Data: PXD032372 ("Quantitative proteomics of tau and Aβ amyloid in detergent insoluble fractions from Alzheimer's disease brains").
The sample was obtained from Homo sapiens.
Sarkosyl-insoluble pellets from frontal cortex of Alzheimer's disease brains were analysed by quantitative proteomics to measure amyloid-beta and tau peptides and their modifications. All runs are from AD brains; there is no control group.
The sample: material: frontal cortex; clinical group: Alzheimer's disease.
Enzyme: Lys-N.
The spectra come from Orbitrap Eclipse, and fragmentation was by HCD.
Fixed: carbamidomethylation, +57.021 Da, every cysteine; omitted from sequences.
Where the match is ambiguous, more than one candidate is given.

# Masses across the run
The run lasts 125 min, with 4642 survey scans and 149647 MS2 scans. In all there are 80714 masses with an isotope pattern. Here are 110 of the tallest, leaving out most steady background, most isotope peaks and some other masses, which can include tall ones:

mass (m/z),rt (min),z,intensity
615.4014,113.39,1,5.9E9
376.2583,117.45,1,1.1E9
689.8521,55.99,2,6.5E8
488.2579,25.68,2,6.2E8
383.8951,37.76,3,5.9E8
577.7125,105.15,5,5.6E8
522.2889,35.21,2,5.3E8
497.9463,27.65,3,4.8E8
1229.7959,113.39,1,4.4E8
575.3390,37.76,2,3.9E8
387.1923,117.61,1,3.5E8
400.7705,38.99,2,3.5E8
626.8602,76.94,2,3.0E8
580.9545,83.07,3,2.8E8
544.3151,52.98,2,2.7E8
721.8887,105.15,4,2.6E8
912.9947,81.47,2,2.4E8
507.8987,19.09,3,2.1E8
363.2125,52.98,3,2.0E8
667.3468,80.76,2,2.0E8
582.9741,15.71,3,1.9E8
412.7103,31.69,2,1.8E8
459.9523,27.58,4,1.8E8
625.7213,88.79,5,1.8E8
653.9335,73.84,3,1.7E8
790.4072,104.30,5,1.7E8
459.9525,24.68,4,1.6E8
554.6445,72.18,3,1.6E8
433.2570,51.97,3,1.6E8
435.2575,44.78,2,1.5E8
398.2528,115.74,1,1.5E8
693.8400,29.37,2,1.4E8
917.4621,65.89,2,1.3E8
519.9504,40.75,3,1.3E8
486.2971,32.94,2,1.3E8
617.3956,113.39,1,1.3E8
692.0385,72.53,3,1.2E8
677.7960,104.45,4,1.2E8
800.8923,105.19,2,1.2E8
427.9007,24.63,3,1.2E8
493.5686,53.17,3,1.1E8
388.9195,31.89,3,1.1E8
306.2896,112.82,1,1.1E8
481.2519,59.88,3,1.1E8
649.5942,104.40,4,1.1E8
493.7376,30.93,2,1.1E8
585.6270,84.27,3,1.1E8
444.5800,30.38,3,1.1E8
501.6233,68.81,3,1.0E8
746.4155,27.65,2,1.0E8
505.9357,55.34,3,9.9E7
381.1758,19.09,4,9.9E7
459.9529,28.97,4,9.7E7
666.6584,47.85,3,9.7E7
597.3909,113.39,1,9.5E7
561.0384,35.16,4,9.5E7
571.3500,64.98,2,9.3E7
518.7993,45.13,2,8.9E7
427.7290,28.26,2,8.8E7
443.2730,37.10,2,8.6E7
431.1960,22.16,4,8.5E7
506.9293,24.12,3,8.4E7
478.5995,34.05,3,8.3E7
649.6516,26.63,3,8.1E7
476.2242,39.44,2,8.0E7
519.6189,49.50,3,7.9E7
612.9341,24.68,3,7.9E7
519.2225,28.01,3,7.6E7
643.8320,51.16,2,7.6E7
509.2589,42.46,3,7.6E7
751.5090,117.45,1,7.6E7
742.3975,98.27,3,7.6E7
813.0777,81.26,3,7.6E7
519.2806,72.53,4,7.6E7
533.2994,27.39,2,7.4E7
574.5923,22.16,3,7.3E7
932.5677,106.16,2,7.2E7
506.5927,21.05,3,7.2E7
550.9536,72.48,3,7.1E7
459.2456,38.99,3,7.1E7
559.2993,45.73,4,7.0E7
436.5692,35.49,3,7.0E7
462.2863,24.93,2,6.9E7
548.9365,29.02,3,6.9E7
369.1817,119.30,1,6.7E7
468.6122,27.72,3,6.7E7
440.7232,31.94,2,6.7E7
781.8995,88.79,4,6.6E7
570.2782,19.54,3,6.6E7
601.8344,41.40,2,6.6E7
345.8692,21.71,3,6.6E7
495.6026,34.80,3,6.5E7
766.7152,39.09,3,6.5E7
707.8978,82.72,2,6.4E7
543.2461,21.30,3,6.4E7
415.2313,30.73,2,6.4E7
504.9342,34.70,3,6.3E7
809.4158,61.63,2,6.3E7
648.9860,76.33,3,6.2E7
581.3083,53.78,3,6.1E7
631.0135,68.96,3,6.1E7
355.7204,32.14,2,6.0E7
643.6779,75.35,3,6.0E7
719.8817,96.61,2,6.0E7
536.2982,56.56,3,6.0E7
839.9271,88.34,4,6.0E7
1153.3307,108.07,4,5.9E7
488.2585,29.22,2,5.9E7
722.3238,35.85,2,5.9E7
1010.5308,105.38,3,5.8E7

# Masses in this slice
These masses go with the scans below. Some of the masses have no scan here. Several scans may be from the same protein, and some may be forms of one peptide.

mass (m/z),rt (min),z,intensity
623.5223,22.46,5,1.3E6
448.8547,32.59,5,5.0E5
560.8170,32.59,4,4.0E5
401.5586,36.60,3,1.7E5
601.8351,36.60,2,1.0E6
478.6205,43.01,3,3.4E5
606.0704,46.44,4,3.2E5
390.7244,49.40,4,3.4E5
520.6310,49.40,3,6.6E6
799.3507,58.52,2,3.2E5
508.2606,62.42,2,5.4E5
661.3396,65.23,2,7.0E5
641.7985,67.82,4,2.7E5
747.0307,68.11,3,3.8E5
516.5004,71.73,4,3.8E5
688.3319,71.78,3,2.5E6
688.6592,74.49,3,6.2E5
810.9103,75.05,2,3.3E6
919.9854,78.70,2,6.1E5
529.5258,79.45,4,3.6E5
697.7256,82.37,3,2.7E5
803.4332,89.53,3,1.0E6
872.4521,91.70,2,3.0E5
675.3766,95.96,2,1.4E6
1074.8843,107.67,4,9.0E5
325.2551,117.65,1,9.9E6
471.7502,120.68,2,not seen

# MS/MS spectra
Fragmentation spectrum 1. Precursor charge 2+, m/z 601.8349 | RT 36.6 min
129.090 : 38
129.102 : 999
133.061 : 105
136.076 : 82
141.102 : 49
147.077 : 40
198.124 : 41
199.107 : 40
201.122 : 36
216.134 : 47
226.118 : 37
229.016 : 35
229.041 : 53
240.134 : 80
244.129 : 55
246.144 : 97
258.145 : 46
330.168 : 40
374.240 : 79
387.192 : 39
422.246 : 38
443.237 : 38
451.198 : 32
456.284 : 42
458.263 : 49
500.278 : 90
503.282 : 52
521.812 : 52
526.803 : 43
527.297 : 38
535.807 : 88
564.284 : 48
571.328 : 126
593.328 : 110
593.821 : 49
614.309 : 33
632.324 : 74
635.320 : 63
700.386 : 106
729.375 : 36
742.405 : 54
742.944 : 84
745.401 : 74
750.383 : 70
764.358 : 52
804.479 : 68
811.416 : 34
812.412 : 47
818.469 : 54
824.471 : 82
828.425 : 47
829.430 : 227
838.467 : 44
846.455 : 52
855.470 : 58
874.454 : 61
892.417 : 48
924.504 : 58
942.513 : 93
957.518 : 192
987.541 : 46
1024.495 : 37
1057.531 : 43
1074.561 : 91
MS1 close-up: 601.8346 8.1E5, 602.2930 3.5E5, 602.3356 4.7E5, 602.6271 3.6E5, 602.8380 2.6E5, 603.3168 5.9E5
Proposed peptide: KSLEIEEKIN (0.99)
Annotated peaks: 133.061 -> y1, 198.124 -> b2-H2O, 199.107 -> b2-NH3, 216.134 -> b2, 246.144 -> y2, 330.168 -> int(SLE), 374.240 -> y3, 458.263 -> b4, 503.282 -> y4, 526.803 -> b9-H2O 2+, 527.297 -> b9-NH3 2+, 535.807 -> b9 2+, 614.309 -> y5-H2O, 632.324 -> y5, 700.386 -> b6, 745.401 -> y6, 811.416 -> b7-H2O, 829.430 -> b7, 874.454 -> y7, 957.518 -> b8, 987.541 -> y8, 1057.531 -> y9-NH3, 1074.561 -> y9

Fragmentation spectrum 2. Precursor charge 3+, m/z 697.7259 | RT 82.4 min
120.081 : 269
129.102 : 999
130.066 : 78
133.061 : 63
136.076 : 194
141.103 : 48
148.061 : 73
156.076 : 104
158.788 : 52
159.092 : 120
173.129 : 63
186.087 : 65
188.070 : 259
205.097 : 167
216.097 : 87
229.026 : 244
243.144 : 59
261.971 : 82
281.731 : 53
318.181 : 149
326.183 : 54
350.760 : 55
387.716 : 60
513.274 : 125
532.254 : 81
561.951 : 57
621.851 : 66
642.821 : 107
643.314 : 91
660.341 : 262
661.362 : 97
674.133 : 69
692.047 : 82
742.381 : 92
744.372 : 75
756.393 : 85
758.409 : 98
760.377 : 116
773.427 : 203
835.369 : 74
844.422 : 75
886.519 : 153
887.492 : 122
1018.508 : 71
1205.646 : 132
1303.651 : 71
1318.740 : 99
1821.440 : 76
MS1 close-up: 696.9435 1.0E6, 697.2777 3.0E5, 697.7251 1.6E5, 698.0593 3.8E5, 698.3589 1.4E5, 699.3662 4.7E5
Proposed peptide: KNAAQFLLSTNDKTIKLW (0.90)
Annotated peaks: 120.081 -> Imm-F, 159.092 -> Imm-W, 205.097 -> y1, 243.144 -> b2, 318.181 -> y2, 513.274 -> b5, 643.314 -> b6-NH3, 660.341 -> b6, 692.047 -> prec-NH3 3+, 756.393 -> b7-NH3, 758.409 -> b14-NH3 2+, 773.427 -> b7, 886.519 -> b8, 887.492 -> b16 2+, 1205.646 -> y10, 1303.651 -> b12, 1318.740 -> y11

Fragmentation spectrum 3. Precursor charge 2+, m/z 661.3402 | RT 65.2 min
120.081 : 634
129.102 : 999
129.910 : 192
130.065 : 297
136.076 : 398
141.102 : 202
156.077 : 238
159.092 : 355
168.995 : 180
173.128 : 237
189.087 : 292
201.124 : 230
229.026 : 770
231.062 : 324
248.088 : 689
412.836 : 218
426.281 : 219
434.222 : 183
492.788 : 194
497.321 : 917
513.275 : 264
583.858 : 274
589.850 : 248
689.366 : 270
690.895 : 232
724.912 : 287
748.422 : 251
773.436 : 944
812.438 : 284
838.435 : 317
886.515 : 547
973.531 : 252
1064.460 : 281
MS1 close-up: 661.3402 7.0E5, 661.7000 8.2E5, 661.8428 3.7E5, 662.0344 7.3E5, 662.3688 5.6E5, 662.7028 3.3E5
Relative to scan 2, the neutral mass is about 769.49 Da lighter. Shared peaks include scan 2's b5, b7 and b8.
Proposed peptide: KNAAQFLLSTND (0.90)
Annotated peaks: 120.081 -> Imm-F, 231.062 -> y2-NH3, 248.088 -> y2, 513.275 -> b5, 773.436 -> b7, 886.515 -> b8, 973.531 -> b9

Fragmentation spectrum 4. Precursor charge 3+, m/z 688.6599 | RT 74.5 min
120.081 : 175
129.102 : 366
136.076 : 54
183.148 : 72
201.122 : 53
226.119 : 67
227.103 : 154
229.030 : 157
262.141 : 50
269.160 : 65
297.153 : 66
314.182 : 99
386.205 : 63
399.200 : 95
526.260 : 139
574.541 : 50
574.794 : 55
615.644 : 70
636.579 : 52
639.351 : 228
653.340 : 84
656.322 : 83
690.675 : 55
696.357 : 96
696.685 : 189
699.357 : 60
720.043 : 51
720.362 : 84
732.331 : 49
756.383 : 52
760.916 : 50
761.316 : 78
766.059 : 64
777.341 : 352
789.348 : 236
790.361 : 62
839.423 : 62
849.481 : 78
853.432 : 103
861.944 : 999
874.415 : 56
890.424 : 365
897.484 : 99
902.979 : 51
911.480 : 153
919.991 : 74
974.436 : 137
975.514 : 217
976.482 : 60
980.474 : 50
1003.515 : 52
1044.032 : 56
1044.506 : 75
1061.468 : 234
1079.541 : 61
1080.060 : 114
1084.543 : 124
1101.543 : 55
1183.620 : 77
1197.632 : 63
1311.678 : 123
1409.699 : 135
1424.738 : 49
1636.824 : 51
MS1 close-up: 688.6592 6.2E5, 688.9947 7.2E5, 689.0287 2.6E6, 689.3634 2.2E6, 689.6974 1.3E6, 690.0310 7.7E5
Proposed peptide: KAADFEDLLSGQGFN(deam)AHKD (0.95)
Annotated peaks: 120.081 -> Imm-F, 262.141 -> y2, 386.205 -> b4, 399.200 -> y3, 732.331 -> y6, 777.341 -> b7, 789.348 -> y7, 890.424 -> b8, 974.436 -> y9, 975.514 -> a9, 1003.515 -> b9, 1061.468 -> y10

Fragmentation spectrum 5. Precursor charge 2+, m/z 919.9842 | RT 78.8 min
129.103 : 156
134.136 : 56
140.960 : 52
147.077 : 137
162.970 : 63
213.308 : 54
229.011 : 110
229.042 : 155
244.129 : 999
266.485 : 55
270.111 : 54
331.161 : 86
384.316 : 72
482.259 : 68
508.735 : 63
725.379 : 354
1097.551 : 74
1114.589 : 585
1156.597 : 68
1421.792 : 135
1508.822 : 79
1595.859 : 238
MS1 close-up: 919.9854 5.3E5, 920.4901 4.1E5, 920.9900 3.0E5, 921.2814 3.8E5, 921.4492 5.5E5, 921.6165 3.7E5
Proposed peptide: KPTTPTGLGGGFPPLSSPQ (0.90)
Annotated peaks: 147.077 -> y1, 244.129 -> y2, 331.161 -> y3, 482.259 -> int(PPLSS), 725.379 -> y7, 1097.551 -> b12-NH3, 1114.589 -> b12, 1156.597 -> y12, 1421.792 -> b15, 1508.822 -> b16, 1595.859 -> b17

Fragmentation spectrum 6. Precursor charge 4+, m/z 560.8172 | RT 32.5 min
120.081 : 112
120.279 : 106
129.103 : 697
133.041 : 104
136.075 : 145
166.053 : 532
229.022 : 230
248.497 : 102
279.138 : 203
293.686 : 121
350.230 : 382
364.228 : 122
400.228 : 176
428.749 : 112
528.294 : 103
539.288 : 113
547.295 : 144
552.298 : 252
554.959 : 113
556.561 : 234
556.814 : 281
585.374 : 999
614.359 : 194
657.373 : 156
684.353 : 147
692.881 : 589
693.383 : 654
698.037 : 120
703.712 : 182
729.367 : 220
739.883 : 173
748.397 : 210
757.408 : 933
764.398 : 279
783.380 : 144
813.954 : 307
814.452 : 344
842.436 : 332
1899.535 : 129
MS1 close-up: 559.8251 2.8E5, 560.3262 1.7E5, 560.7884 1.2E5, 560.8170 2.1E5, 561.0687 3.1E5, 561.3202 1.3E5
Proposed peptide: KRDITLEASRENNKPRTVL (0.90)
Annotated peaks: 364.228 -> b6 2+, 400.228 -> b3, 428.749 -> b7 2+, 556.561 -> prec-NH3 4+, 556.814 -> prec-NH3 4+ M+1, 585.374 -> y5, 614.359 -> b5, 657.373 -> y11 2+, 692.881 -> y12 2+, 693.383 -> y12 2+ M+1, 703.712 -> b18 3+, 748.397 -> y13-H2O 2+, 757.408 -> y13 2+, 764.398 -> b13 2+, 813.954 -> y14 2+, 814.452 -> y14 2+ M+1

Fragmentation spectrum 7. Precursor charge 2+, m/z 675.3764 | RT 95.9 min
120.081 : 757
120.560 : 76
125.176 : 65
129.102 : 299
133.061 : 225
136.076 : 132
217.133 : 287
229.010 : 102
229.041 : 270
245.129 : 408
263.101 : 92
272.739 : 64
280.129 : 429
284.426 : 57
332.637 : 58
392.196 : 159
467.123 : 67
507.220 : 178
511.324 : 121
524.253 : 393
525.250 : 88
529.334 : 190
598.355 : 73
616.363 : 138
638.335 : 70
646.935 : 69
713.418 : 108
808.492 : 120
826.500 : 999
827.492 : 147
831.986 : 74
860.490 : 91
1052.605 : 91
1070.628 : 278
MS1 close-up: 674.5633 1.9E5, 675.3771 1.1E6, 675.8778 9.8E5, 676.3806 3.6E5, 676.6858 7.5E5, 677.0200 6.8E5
Proposed peptide: KSITVSPIPFFN (0.99)
Annotated peaks: 120.081 -> Imm-F, 133.061 -> y1, 217.133 -> int(PF-CO), 245.129 -> int(PF), 263.101 -> y2-NH3, 280.129 -> y2, 392.196 -> int(PFF), 507.220 -> y4-NH3, 511.324 -> b5-H2O, 524.253 -> y4, 529.334 -> b5, 598.355 -> b6-H2O, 616.363 -> b6, 713.418 -> b7, 808.492 -> b8-H2O, 826.500 -> b8, 1052.605 -> b10-H2O, 1070.628 -> b10

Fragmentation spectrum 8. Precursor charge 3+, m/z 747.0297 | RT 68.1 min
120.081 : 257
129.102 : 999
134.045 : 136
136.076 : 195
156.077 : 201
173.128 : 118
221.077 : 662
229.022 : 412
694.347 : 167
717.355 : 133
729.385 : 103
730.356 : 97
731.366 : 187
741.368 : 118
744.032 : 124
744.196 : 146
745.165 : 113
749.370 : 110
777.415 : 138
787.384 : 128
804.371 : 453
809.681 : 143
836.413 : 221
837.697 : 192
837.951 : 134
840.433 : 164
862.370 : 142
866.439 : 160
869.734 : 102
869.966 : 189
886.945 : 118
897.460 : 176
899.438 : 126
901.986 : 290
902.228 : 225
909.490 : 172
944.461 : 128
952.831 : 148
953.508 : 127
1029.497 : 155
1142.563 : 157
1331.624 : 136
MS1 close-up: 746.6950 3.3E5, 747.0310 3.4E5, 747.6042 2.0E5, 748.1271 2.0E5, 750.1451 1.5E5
Proposed peptide: KDVEGSTSPQIGDKVEFSISD via the M+1 peak (0.90)
Annotated peaks: 120.081 -> Imm-F, 134.045 -> y1, 221.077 -> y2, 717.355 -> b7, 804.371 -> b8, 944.461 -> b18-NH3 2+, 1029.497 -> b10, 1142.563 -> b11

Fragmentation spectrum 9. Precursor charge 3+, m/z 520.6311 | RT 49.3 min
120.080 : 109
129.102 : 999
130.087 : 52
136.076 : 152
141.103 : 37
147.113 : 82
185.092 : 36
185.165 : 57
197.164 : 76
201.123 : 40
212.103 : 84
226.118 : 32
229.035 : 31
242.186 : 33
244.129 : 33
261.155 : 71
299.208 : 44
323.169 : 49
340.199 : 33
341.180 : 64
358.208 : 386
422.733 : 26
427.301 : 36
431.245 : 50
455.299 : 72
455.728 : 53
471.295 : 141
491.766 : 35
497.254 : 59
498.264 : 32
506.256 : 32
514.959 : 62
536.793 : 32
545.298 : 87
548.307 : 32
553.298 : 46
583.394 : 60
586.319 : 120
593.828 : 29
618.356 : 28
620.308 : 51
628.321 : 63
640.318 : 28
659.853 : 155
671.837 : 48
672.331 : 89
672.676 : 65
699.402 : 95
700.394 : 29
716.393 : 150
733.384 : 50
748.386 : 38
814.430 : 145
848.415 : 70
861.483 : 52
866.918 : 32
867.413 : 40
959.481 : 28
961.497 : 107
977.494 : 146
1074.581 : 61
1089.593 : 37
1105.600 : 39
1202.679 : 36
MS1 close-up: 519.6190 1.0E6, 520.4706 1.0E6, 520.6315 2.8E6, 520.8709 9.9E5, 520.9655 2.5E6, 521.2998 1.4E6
Proposed peptide: KLGGVKYDIDLPNK (0.99)
Annotated peaks: 129.102 -> y1-H2O, 130.087 -> y1-NH3, 136.076 -> Imm-Y, 141.103 -> b3-H2O 2+, 147.113 -> y1, 212.103 -> int(PN), 242.186 -> b2, 244.129 -> y2-NH3, 261.155 -> y2, 299.208 -> b3, 340.199 -> y3-H2O, 341.180 -> y3-NH3, 358.208 -> y3, 422.733 -> b8-NH3 2+, 427.301 -> a5, 431.245 -> b8 2+, 455.299 -> b5, 471.295 -> y4, 514.959 -> prec-NH3 3+, 545.298 -> b10 2+, 553.298 -> y9 2+, 583.394 -> b6, 586.319 -> y5, 593.828 -> y10-H2O 2+, 659.853 -> y12 2+, 699.402 -> y6, 716.393 -> y13 2+, 814.430 -> y7, 861.483 -> b8, 959.481 -> y8-H2O, 977.494 -> y8, 1089.593 -> b10, 1202.679 -> b11

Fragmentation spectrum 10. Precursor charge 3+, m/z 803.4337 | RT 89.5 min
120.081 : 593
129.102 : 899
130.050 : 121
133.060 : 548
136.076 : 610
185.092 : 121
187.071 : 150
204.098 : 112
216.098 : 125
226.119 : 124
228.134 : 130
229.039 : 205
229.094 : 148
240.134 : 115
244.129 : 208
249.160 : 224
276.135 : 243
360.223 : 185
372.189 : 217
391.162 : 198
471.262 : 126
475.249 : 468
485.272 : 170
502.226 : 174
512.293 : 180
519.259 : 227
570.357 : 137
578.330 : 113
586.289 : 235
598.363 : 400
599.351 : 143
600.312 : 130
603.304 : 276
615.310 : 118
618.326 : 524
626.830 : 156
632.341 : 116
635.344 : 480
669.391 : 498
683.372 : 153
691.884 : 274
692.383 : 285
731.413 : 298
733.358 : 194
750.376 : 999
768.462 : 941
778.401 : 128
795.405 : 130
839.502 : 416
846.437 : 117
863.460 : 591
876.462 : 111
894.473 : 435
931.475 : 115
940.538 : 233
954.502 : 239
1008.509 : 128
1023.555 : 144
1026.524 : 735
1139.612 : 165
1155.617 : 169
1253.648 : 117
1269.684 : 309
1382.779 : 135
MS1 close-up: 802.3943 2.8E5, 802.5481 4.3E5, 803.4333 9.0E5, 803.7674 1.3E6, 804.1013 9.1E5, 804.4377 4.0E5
Proposed peptide: KENIIAVATTNNLYIFQDKVN (0.99)
Annotated peaks: 120.081 -> Imm-F, 133.060 -> y1, 136.076 -> Imm-Y, 216.098 -> int(TN), 228.134 -> int(NI), 229.094 -> int(NN), 240.134 -> b2-H2O, 244.129 -> int(DK), 276.135 -> int(FQ), 360.223 -> y3, 372.189 -> b3, 391.162 -> int(FQD), 475.249 -> y4, 485.272 -> b4, 512.293 -> b10-H2O 2+, 519.259 -> int(FQDK), 570.357 -> a5, 578.330 -> b11 2+, 586.289 -> y5-NH3, 598.363 -> b5, 603.304 -> y5, 618.326 -> y10-H2O 2+, 626.830 -> b12-NH3 2+, 635.344 -> b12 2+, 669.391 -> b6, 683.372 -> b13-NH3 2+, 691.884 -> b13 2+, 692.383 -> b13 2+ M+1, 733.358 -> y6-NH3, 750.376 -> y6, 768.462 -> b7, 839.502 -> b8, 846.437 -> y7-NH3, 863.460 -> y7, 894.473 -> b16-H2O 2+, 940.538 -> b9, 1008.509 -> y8-H2O, 1026.524 -> y8, 1139.612 -> y9, 1155.617 -> b11, 1253.648 -> y10, 1269.684 -> b12, 1382.779 -> b13

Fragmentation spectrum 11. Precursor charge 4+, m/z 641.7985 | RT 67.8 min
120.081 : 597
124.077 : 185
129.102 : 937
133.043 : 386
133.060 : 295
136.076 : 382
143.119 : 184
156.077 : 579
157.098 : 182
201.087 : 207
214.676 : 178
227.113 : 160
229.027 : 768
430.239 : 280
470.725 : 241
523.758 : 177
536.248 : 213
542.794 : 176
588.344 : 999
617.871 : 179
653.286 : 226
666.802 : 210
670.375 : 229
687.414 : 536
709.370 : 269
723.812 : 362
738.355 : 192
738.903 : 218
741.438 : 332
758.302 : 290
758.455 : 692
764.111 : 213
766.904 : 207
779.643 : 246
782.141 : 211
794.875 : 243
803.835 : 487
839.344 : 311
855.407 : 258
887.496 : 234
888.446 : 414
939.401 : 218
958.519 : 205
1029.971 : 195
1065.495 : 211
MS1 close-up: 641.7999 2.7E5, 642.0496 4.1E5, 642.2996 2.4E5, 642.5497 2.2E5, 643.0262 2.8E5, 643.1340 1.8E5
Proposed peptide: PKHEFSVDMTCGGCAEAVSRVLN (0.90)
Annotated peaks: 120.081 -> Imm-F, 133.043 -> Imm-C(cam), 133.060 -> y1, 201.087 -> int(AE), 470.725 -> b8 2+, 536.248 -> b9 2+, 588.344 -> y5, 666.802 -> b11 2+, 670.375 -> y6-NH3, 687.414 -> y6, 723.812 -> b13 2+, 738.355 -> y14-H2O 2+, 741.438 -> y7-NH3, 758.455 -> y7, 803.835 -> b14 2+, 839.344 -> b15 2+, 887.496 -> y8, 939.401 -> b17 2+, 958.519 -> y9

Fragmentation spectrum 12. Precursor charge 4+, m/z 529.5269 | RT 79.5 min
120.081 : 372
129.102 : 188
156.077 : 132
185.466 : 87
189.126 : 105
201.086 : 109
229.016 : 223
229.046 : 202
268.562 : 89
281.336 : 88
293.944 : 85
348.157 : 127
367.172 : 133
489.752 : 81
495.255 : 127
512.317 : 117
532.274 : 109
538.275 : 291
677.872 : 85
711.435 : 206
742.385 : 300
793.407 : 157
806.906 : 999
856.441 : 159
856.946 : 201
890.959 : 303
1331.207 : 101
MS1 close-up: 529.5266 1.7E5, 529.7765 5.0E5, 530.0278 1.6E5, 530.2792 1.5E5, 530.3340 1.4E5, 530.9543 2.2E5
Proposed peptide: KRTPSEAERWLEEVSQVA (0.90)
Annotated peaks: 189.126 -> y2, 201.086 -> int(EA), 495.255 -> b12 3+, 538.275 -> b13 3+, 677.872 -> b11 2+, 742.385 -> b12 2+, 806.906 -> b13 2+, 856.441 -> b14 2+, 856.946 -> b14 2+ M+1, 890.959 -> b15-H2O 2+

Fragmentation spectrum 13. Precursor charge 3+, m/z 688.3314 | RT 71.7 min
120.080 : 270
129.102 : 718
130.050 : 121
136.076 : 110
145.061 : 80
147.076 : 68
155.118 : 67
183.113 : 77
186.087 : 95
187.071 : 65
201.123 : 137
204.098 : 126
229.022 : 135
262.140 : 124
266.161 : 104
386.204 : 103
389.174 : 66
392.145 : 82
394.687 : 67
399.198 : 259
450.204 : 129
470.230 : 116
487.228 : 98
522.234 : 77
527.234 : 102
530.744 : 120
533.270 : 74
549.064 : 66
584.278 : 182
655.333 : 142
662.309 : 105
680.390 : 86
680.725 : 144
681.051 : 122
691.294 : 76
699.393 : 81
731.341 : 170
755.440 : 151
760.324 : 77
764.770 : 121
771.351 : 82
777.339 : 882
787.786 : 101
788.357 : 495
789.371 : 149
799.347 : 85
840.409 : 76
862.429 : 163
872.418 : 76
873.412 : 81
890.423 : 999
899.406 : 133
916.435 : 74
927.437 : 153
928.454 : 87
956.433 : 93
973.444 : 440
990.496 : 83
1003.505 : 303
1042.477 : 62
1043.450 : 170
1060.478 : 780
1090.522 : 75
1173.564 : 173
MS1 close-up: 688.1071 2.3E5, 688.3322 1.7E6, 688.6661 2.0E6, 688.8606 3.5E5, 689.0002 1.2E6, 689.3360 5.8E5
Relative to scan 4, the neutral mass is about 0.99 Da lighter. Shared peaks include that scan's b4, b7, b8, b9, y2 and y3. Shifted by that mass: scan 4's y6 to 731.341, y7 to 788.357, y9 to 973.444, y10 to 1060.478.
Proposed peptide: KAADFEDLLSGQGFNAHKD (0.99)
Annotated peaks: 120.080 -> Imm-F, 145.061 -> int(SG), 183.113 -> b2-NH3, 186.087 -> int(GQ), 187.071 -> int(AD), 201.123 -> int(LS), 262.140 -> y2, 266.161 -> int(HK), 386.204 -> b4, 389.174 -> b7 2+, 392.145 -> int(DFE), 394.687 -> y7 2+, 399.198 -> y3, 450.204 -> y8-NH3 2+, 470.230 -> y4, 487.228 -> y9 2+, 522.234 -> y10-NH3 2+, 530.744 -> y10 2+, 533.270 -> b5, 584.278 -> y5, 662.309 -> b6, 731.341 -> y6, 760.324 -> b7-NH3, 771.351 -> y7-NH3, 777.339 -> b7, 788.357 -> y7, 862.429 -> a8, 872.418 -> b8-H2O, 890.423 -> b8, 899.406 -> y8-NH3, 916.435 -> y8, 956.433 -> y9-NH3, 973.444 -> y9, 1003.505 -> b9, 1042.477 -> y10-H2O, 1043.450 -> y10-NH3, 1060.478 -> y10, 1173.564 -> y11

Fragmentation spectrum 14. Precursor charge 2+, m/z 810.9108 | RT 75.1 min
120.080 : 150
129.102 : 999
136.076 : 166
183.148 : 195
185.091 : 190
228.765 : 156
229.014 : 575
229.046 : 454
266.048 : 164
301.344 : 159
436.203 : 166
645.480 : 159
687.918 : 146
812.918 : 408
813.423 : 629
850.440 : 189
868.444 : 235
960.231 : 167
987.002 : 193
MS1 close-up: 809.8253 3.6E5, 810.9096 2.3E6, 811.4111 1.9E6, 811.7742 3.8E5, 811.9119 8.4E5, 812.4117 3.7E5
Proposed peptide: none found

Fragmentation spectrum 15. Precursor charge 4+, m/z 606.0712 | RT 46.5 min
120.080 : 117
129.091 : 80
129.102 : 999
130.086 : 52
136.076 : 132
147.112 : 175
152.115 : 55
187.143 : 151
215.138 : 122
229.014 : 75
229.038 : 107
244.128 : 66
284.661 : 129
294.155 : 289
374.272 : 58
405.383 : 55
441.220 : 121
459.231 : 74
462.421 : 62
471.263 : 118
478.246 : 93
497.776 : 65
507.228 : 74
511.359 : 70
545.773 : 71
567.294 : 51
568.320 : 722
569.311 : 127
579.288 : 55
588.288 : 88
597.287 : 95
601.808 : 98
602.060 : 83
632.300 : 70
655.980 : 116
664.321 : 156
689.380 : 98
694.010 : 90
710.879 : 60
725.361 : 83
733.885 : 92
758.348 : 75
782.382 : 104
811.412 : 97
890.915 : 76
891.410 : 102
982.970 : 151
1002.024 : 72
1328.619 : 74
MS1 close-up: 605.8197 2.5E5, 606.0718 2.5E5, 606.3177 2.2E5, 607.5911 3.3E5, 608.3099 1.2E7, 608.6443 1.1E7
Proposed peptide: KTLLALGCHVGISDEHAEDKVK via the M+1 peak (0.90)
Annotated peaks: 129.102 -> y1-H2O, 130.086 -> y1-NH3, 147.112 -> y1, 374.272 -> y3, 478.246 -> y8 2+, 497.776 -> b9 2+, 664.321 -> y12 2+, 689.380 -> y6, 782.382 -> y14 2+, 890.915 -> y16 2+, 891.410 -> y16 2+ M+1, 982.970 -> y18 2+

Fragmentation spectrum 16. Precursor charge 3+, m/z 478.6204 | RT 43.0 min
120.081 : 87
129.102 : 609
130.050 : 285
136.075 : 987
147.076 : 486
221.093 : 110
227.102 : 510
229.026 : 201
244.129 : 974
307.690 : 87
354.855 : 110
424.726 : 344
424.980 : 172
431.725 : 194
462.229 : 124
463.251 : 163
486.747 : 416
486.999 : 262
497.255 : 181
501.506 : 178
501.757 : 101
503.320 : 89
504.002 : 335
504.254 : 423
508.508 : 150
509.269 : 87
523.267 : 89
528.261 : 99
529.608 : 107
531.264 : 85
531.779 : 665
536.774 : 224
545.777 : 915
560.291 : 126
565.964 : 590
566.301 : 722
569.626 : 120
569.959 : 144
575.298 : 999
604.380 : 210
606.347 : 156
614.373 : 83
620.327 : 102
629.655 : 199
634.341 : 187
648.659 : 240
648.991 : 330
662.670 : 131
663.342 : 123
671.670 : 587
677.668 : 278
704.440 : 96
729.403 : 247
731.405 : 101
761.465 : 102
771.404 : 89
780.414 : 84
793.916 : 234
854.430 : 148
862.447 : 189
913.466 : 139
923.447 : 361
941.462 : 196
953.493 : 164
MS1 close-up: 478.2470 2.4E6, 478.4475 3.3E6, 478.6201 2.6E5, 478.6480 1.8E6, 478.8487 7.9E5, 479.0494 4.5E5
Proposed peptide: KLFVQDVTTRVK (0.45)
Annotated peaks: 120.081 -> Imm-F, 129.102 -> y1-H2O, 503.320 -> y4, 604.380 -> y5, 731.405 -> b6

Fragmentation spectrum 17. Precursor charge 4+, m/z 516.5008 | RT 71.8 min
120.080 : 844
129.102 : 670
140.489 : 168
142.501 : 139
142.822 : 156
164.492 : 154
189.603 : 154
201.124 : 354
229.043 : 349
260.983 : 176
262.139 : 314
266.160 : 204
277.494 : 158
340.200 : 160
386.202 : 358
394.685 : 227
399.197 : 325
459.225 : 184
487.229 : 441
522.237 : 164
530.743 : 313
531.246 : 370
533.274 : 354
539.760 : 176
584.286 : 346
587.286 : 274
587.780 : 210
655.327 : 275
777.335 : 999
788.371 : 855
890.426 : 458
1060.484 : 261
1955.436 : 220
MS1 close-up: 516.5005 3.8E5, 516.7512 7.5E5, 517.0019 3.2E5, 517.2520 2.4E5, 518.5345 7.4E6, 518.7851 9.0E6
The same neutral mass as scan 13, at another charge and at about the same time. Recurring here: that scan's y2, y3, y5, y7, y7 2+, y9 2+, y10 and y10 2+.
Proposed peptide: KAADFEDLLSGQGFNAHKD (0.99)
Annotated peaks: 120.080 -> Imm-F, 201.124 -> int(LS), 262.139 -> y2, 266.160 -> int(HK), 386.202 -> b4, 394.685 -> y7 2+, 399.197 -> y3, 487.229 -> y9 2+, 522.237 -> y10-NH3 2+, 530.743 -> y10 2+, 531.246 -> y10 2+ M+1, 533.274 -> b5, 584.286 -> y5, 587.286 -> y11 2+, 777.335 -> b7, 788.371 -> y7, 890.426 -> b8, 1060.484 -> y10

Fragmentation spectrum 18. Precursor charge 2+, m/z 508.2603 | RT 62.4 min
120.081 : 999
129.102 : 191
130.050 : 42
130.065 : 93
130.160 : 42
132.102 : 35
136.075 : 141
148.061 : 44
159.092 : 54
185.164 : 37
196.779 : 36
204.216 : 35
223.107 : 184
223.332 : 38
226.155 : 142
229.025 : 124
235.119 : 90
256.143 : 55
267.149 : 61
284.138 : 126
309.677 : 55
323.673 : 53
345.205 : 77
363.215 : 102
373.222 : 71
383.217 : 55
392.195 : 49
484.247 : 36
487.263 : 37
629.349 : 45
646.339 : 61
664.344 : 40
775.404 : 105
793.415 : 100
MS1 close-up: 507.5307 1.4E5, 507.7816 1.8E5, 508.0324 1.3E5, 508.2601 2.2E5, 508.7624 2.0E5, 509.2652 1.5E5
Proposed peptide: KPHPWFFG (0.95)
Annotated peaks: 120.081 -> Imm-F, 159.092 -> Imm-W, 223.107 -> y2, 226.155 -> b2, 235.119 -> int(PH), 256.143 -> int(PW-CO), 284.138 -> int(PW), 323.673 -> b5 2+, 345.205 -> b3-H2O, 363.215 -> b3, 646.339 -> b5, 775.404 -> b6-H2O, 793.415 -> b6

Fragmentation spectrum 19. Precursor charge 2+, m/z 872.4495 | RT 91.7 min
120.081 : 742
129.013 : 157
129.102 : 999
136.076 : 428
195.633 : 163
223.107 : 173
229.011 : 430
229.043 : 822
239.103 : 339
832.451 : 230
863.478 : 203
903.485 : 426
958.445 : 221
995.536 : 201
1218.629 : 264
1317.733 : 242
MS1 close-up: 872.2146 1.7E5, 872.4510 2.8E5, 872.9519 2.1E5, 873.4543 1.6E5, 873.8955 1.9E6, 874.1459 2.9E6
Proposed peptide: KALEGLQYPFAVTSYG (0.90)
Annotated peaks: 120.081 -> Imm-F, 136.076 -> Imm-Y, 239.103 -> y2, 903.485 -> b8, 1218.629 -> b11, 1317.733 -> b12

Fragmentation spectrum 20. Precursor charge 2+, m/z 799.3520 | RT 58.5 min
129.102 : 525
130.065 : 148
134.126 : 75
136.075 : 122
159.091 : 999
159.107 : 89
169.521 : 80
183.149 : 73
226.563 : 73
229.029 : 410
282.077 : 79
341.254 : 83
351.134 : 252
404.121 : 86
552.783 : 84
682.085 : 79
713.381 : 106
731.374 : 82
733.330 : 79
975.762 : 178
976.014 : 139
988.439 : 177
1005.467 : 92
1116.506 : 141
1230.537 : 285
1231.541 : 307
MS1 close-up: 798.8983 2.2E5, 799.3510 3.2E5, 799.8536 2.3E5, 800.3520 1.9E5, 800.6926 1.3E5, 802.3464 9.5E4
Proposed peptide: KVLNEECDQNWY (0.90)
Annotated peaks: 136.075 -> Imm-Y, 159.091 -> Imm-W, 341.254 -> b3, 404.121 -> int(CDQ), 713.381 -> b6, 988.439 -> b8, 1116.506 -> b9, 1230.537 -> b10, 1231.541 -> b10 M+1

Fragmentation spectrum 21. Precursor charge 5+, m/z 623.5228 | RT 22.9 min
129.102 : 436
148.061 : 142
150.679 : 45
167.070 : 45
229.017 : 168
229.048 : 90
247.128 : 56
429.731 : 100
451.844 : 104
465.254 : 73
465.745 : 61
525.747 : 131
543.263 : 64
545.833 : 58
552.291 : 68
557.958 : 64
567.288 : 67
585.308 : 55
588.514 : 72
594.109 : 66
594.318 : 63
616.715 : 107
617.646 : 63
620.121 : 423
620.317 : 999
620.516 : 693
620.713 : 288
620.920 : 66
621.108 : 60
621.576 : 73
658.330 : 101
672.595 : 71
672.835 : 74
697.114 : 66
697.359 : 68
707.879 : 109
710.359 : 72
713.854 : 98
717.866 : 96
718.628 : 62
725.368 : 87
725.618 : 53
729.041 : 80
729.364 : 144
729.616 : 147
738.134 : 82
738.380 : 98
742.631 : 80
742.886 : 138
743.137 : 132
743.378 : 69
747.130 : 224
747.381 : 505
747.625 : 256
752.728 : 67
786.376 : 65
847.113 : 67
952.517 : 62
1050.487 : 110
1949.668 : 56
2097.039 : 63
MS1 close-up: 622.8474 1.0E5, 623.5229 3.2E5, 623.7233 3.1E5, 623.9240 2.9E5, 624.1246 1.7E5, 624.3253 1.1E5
Proposed peptide: none found

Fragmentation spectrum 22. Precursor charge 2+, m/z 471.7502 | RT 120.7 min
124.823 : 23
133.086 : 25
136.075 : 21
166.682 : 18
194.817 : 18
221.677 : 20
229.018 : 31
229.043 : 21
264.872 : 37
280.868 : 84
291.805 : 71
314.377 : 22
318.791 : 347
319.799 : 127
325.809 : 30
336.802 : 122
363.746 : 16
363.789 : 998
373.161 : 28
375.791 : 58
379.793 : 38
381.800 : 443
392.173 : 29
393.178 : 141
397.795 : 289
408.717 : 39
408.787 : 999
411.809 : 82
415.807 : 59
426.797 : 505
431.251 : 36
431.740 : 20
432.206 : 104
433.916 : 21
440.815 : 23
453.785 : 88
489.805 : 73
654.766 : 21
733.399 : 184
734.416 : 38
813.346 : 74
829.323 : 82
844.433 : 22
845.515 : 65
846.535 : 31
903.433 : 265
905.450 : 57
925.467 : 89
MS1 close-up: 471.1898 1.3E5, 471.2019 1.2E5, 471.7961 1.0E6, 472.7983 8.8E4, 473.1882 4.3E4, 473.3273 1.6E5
Proposed peptide: no peptide assigned

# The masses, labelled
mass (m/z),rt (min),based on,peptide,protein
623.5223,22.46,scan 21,no label,-
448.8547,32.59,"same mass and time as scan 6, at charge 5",KRDITLEASRENNKPRTVL,PPP2R2A
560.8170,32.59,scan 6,KRDITLEASRENNKPRTVL,PPP2R2A
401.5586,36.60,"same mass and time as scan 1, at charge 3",KSLEIEEKIN,PPP2R2A (or a close relative)
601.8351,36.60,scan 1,KSLEIEEKIN,PPP2R2A (or a close relative)
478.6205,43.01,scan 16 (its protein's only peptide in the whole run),KLFVQDVTTRVK (only a guess),"KIF5A, if the peptide is right (rests on one peptide)"
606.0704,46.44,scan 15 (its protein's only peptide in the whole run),KTLLALGCHVGISDEHAEDKVK via the M+1 peak,RYR2 (rests on one peptide)
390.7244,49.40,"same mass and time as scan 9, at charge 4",KLGGVKYDIDLPNK,ATOX1
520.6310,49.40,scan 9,KLGGVKYDIDLPNK,ATOX1
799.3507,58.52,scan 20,KVLNEECDQNWY,GRB2
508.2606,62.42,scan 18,KPHPWFFG,GRB2
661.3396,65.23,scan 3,KNAAQFLLSTND,PPP2R2A
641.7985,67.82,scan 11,PKHEFSVDMTCGGCAEAVSRVLN,ATOX1
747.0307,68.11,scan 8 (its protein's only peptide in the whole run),KDVEGSTSPQIGDKVEFSISD via the M+1 peak,CSDE1 (rests on one peptide)
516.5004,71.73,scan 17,KAADFEDLLSGQGFNAHKD,DNAJC6
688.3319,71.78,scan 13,KAADFEDLLSGQGFNAHKD,DNAJC6
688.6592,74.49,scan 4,KAADFEDLLSGQGFN(deam)AHKD,DNAJC6
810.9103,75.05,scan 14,no label,-
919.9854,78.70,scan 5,KPTTPTGLGGGFPPLSSPQ,DNAJC6
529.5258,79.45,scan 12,KRTPSEAERWLEEVSQVA,NUMBL
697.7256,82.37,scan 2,KNAAQFLLSTNDKTIKLW,PPP2R2A
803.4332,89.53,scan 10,KENIIAVATTNNLYIFQDKVN,PPP2R2A
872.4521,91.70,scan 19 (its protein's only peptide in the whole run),KALEGLQYPFAVTSYG,NID1 (rests on one peptide)
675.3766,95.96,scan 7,KSITVSPIPFFN,DNAJC6
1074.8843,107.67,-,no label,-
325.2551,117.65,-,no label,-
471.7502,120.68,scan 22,no label,-

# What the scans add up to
- Scans 1, 2, 3, 6 and 10: 5 peptides of Serine/threonine-protein phosphatase 2A 55 kDa regulatory subunit B alpha isoform (PPP2R2A, P63151). These scans cover residues 88-97, 105-122, 374-392 and 427-447 of its 447 residues. 1 of the peptides could also come from a close relative.
- Scans 4, 5, 7, 13 and 17: 3 peptides of Auxilin (DNAJC6, O75061). These scans cover residues 234-245, 693-711 and 778-796 of its 913 residues.
- Scans 9 and 11: 2 peptides of Copper transport protein ATOX1 (ATOX1, O00244). These scans cover residues 2-38 of its 68 residues.
- Scans 18 and 20: 2 peptides of Growth factor receptor-bound protein 2 (GRB2, P62993). These scans cover residues 26-37 and 56-63 of its 217 residues.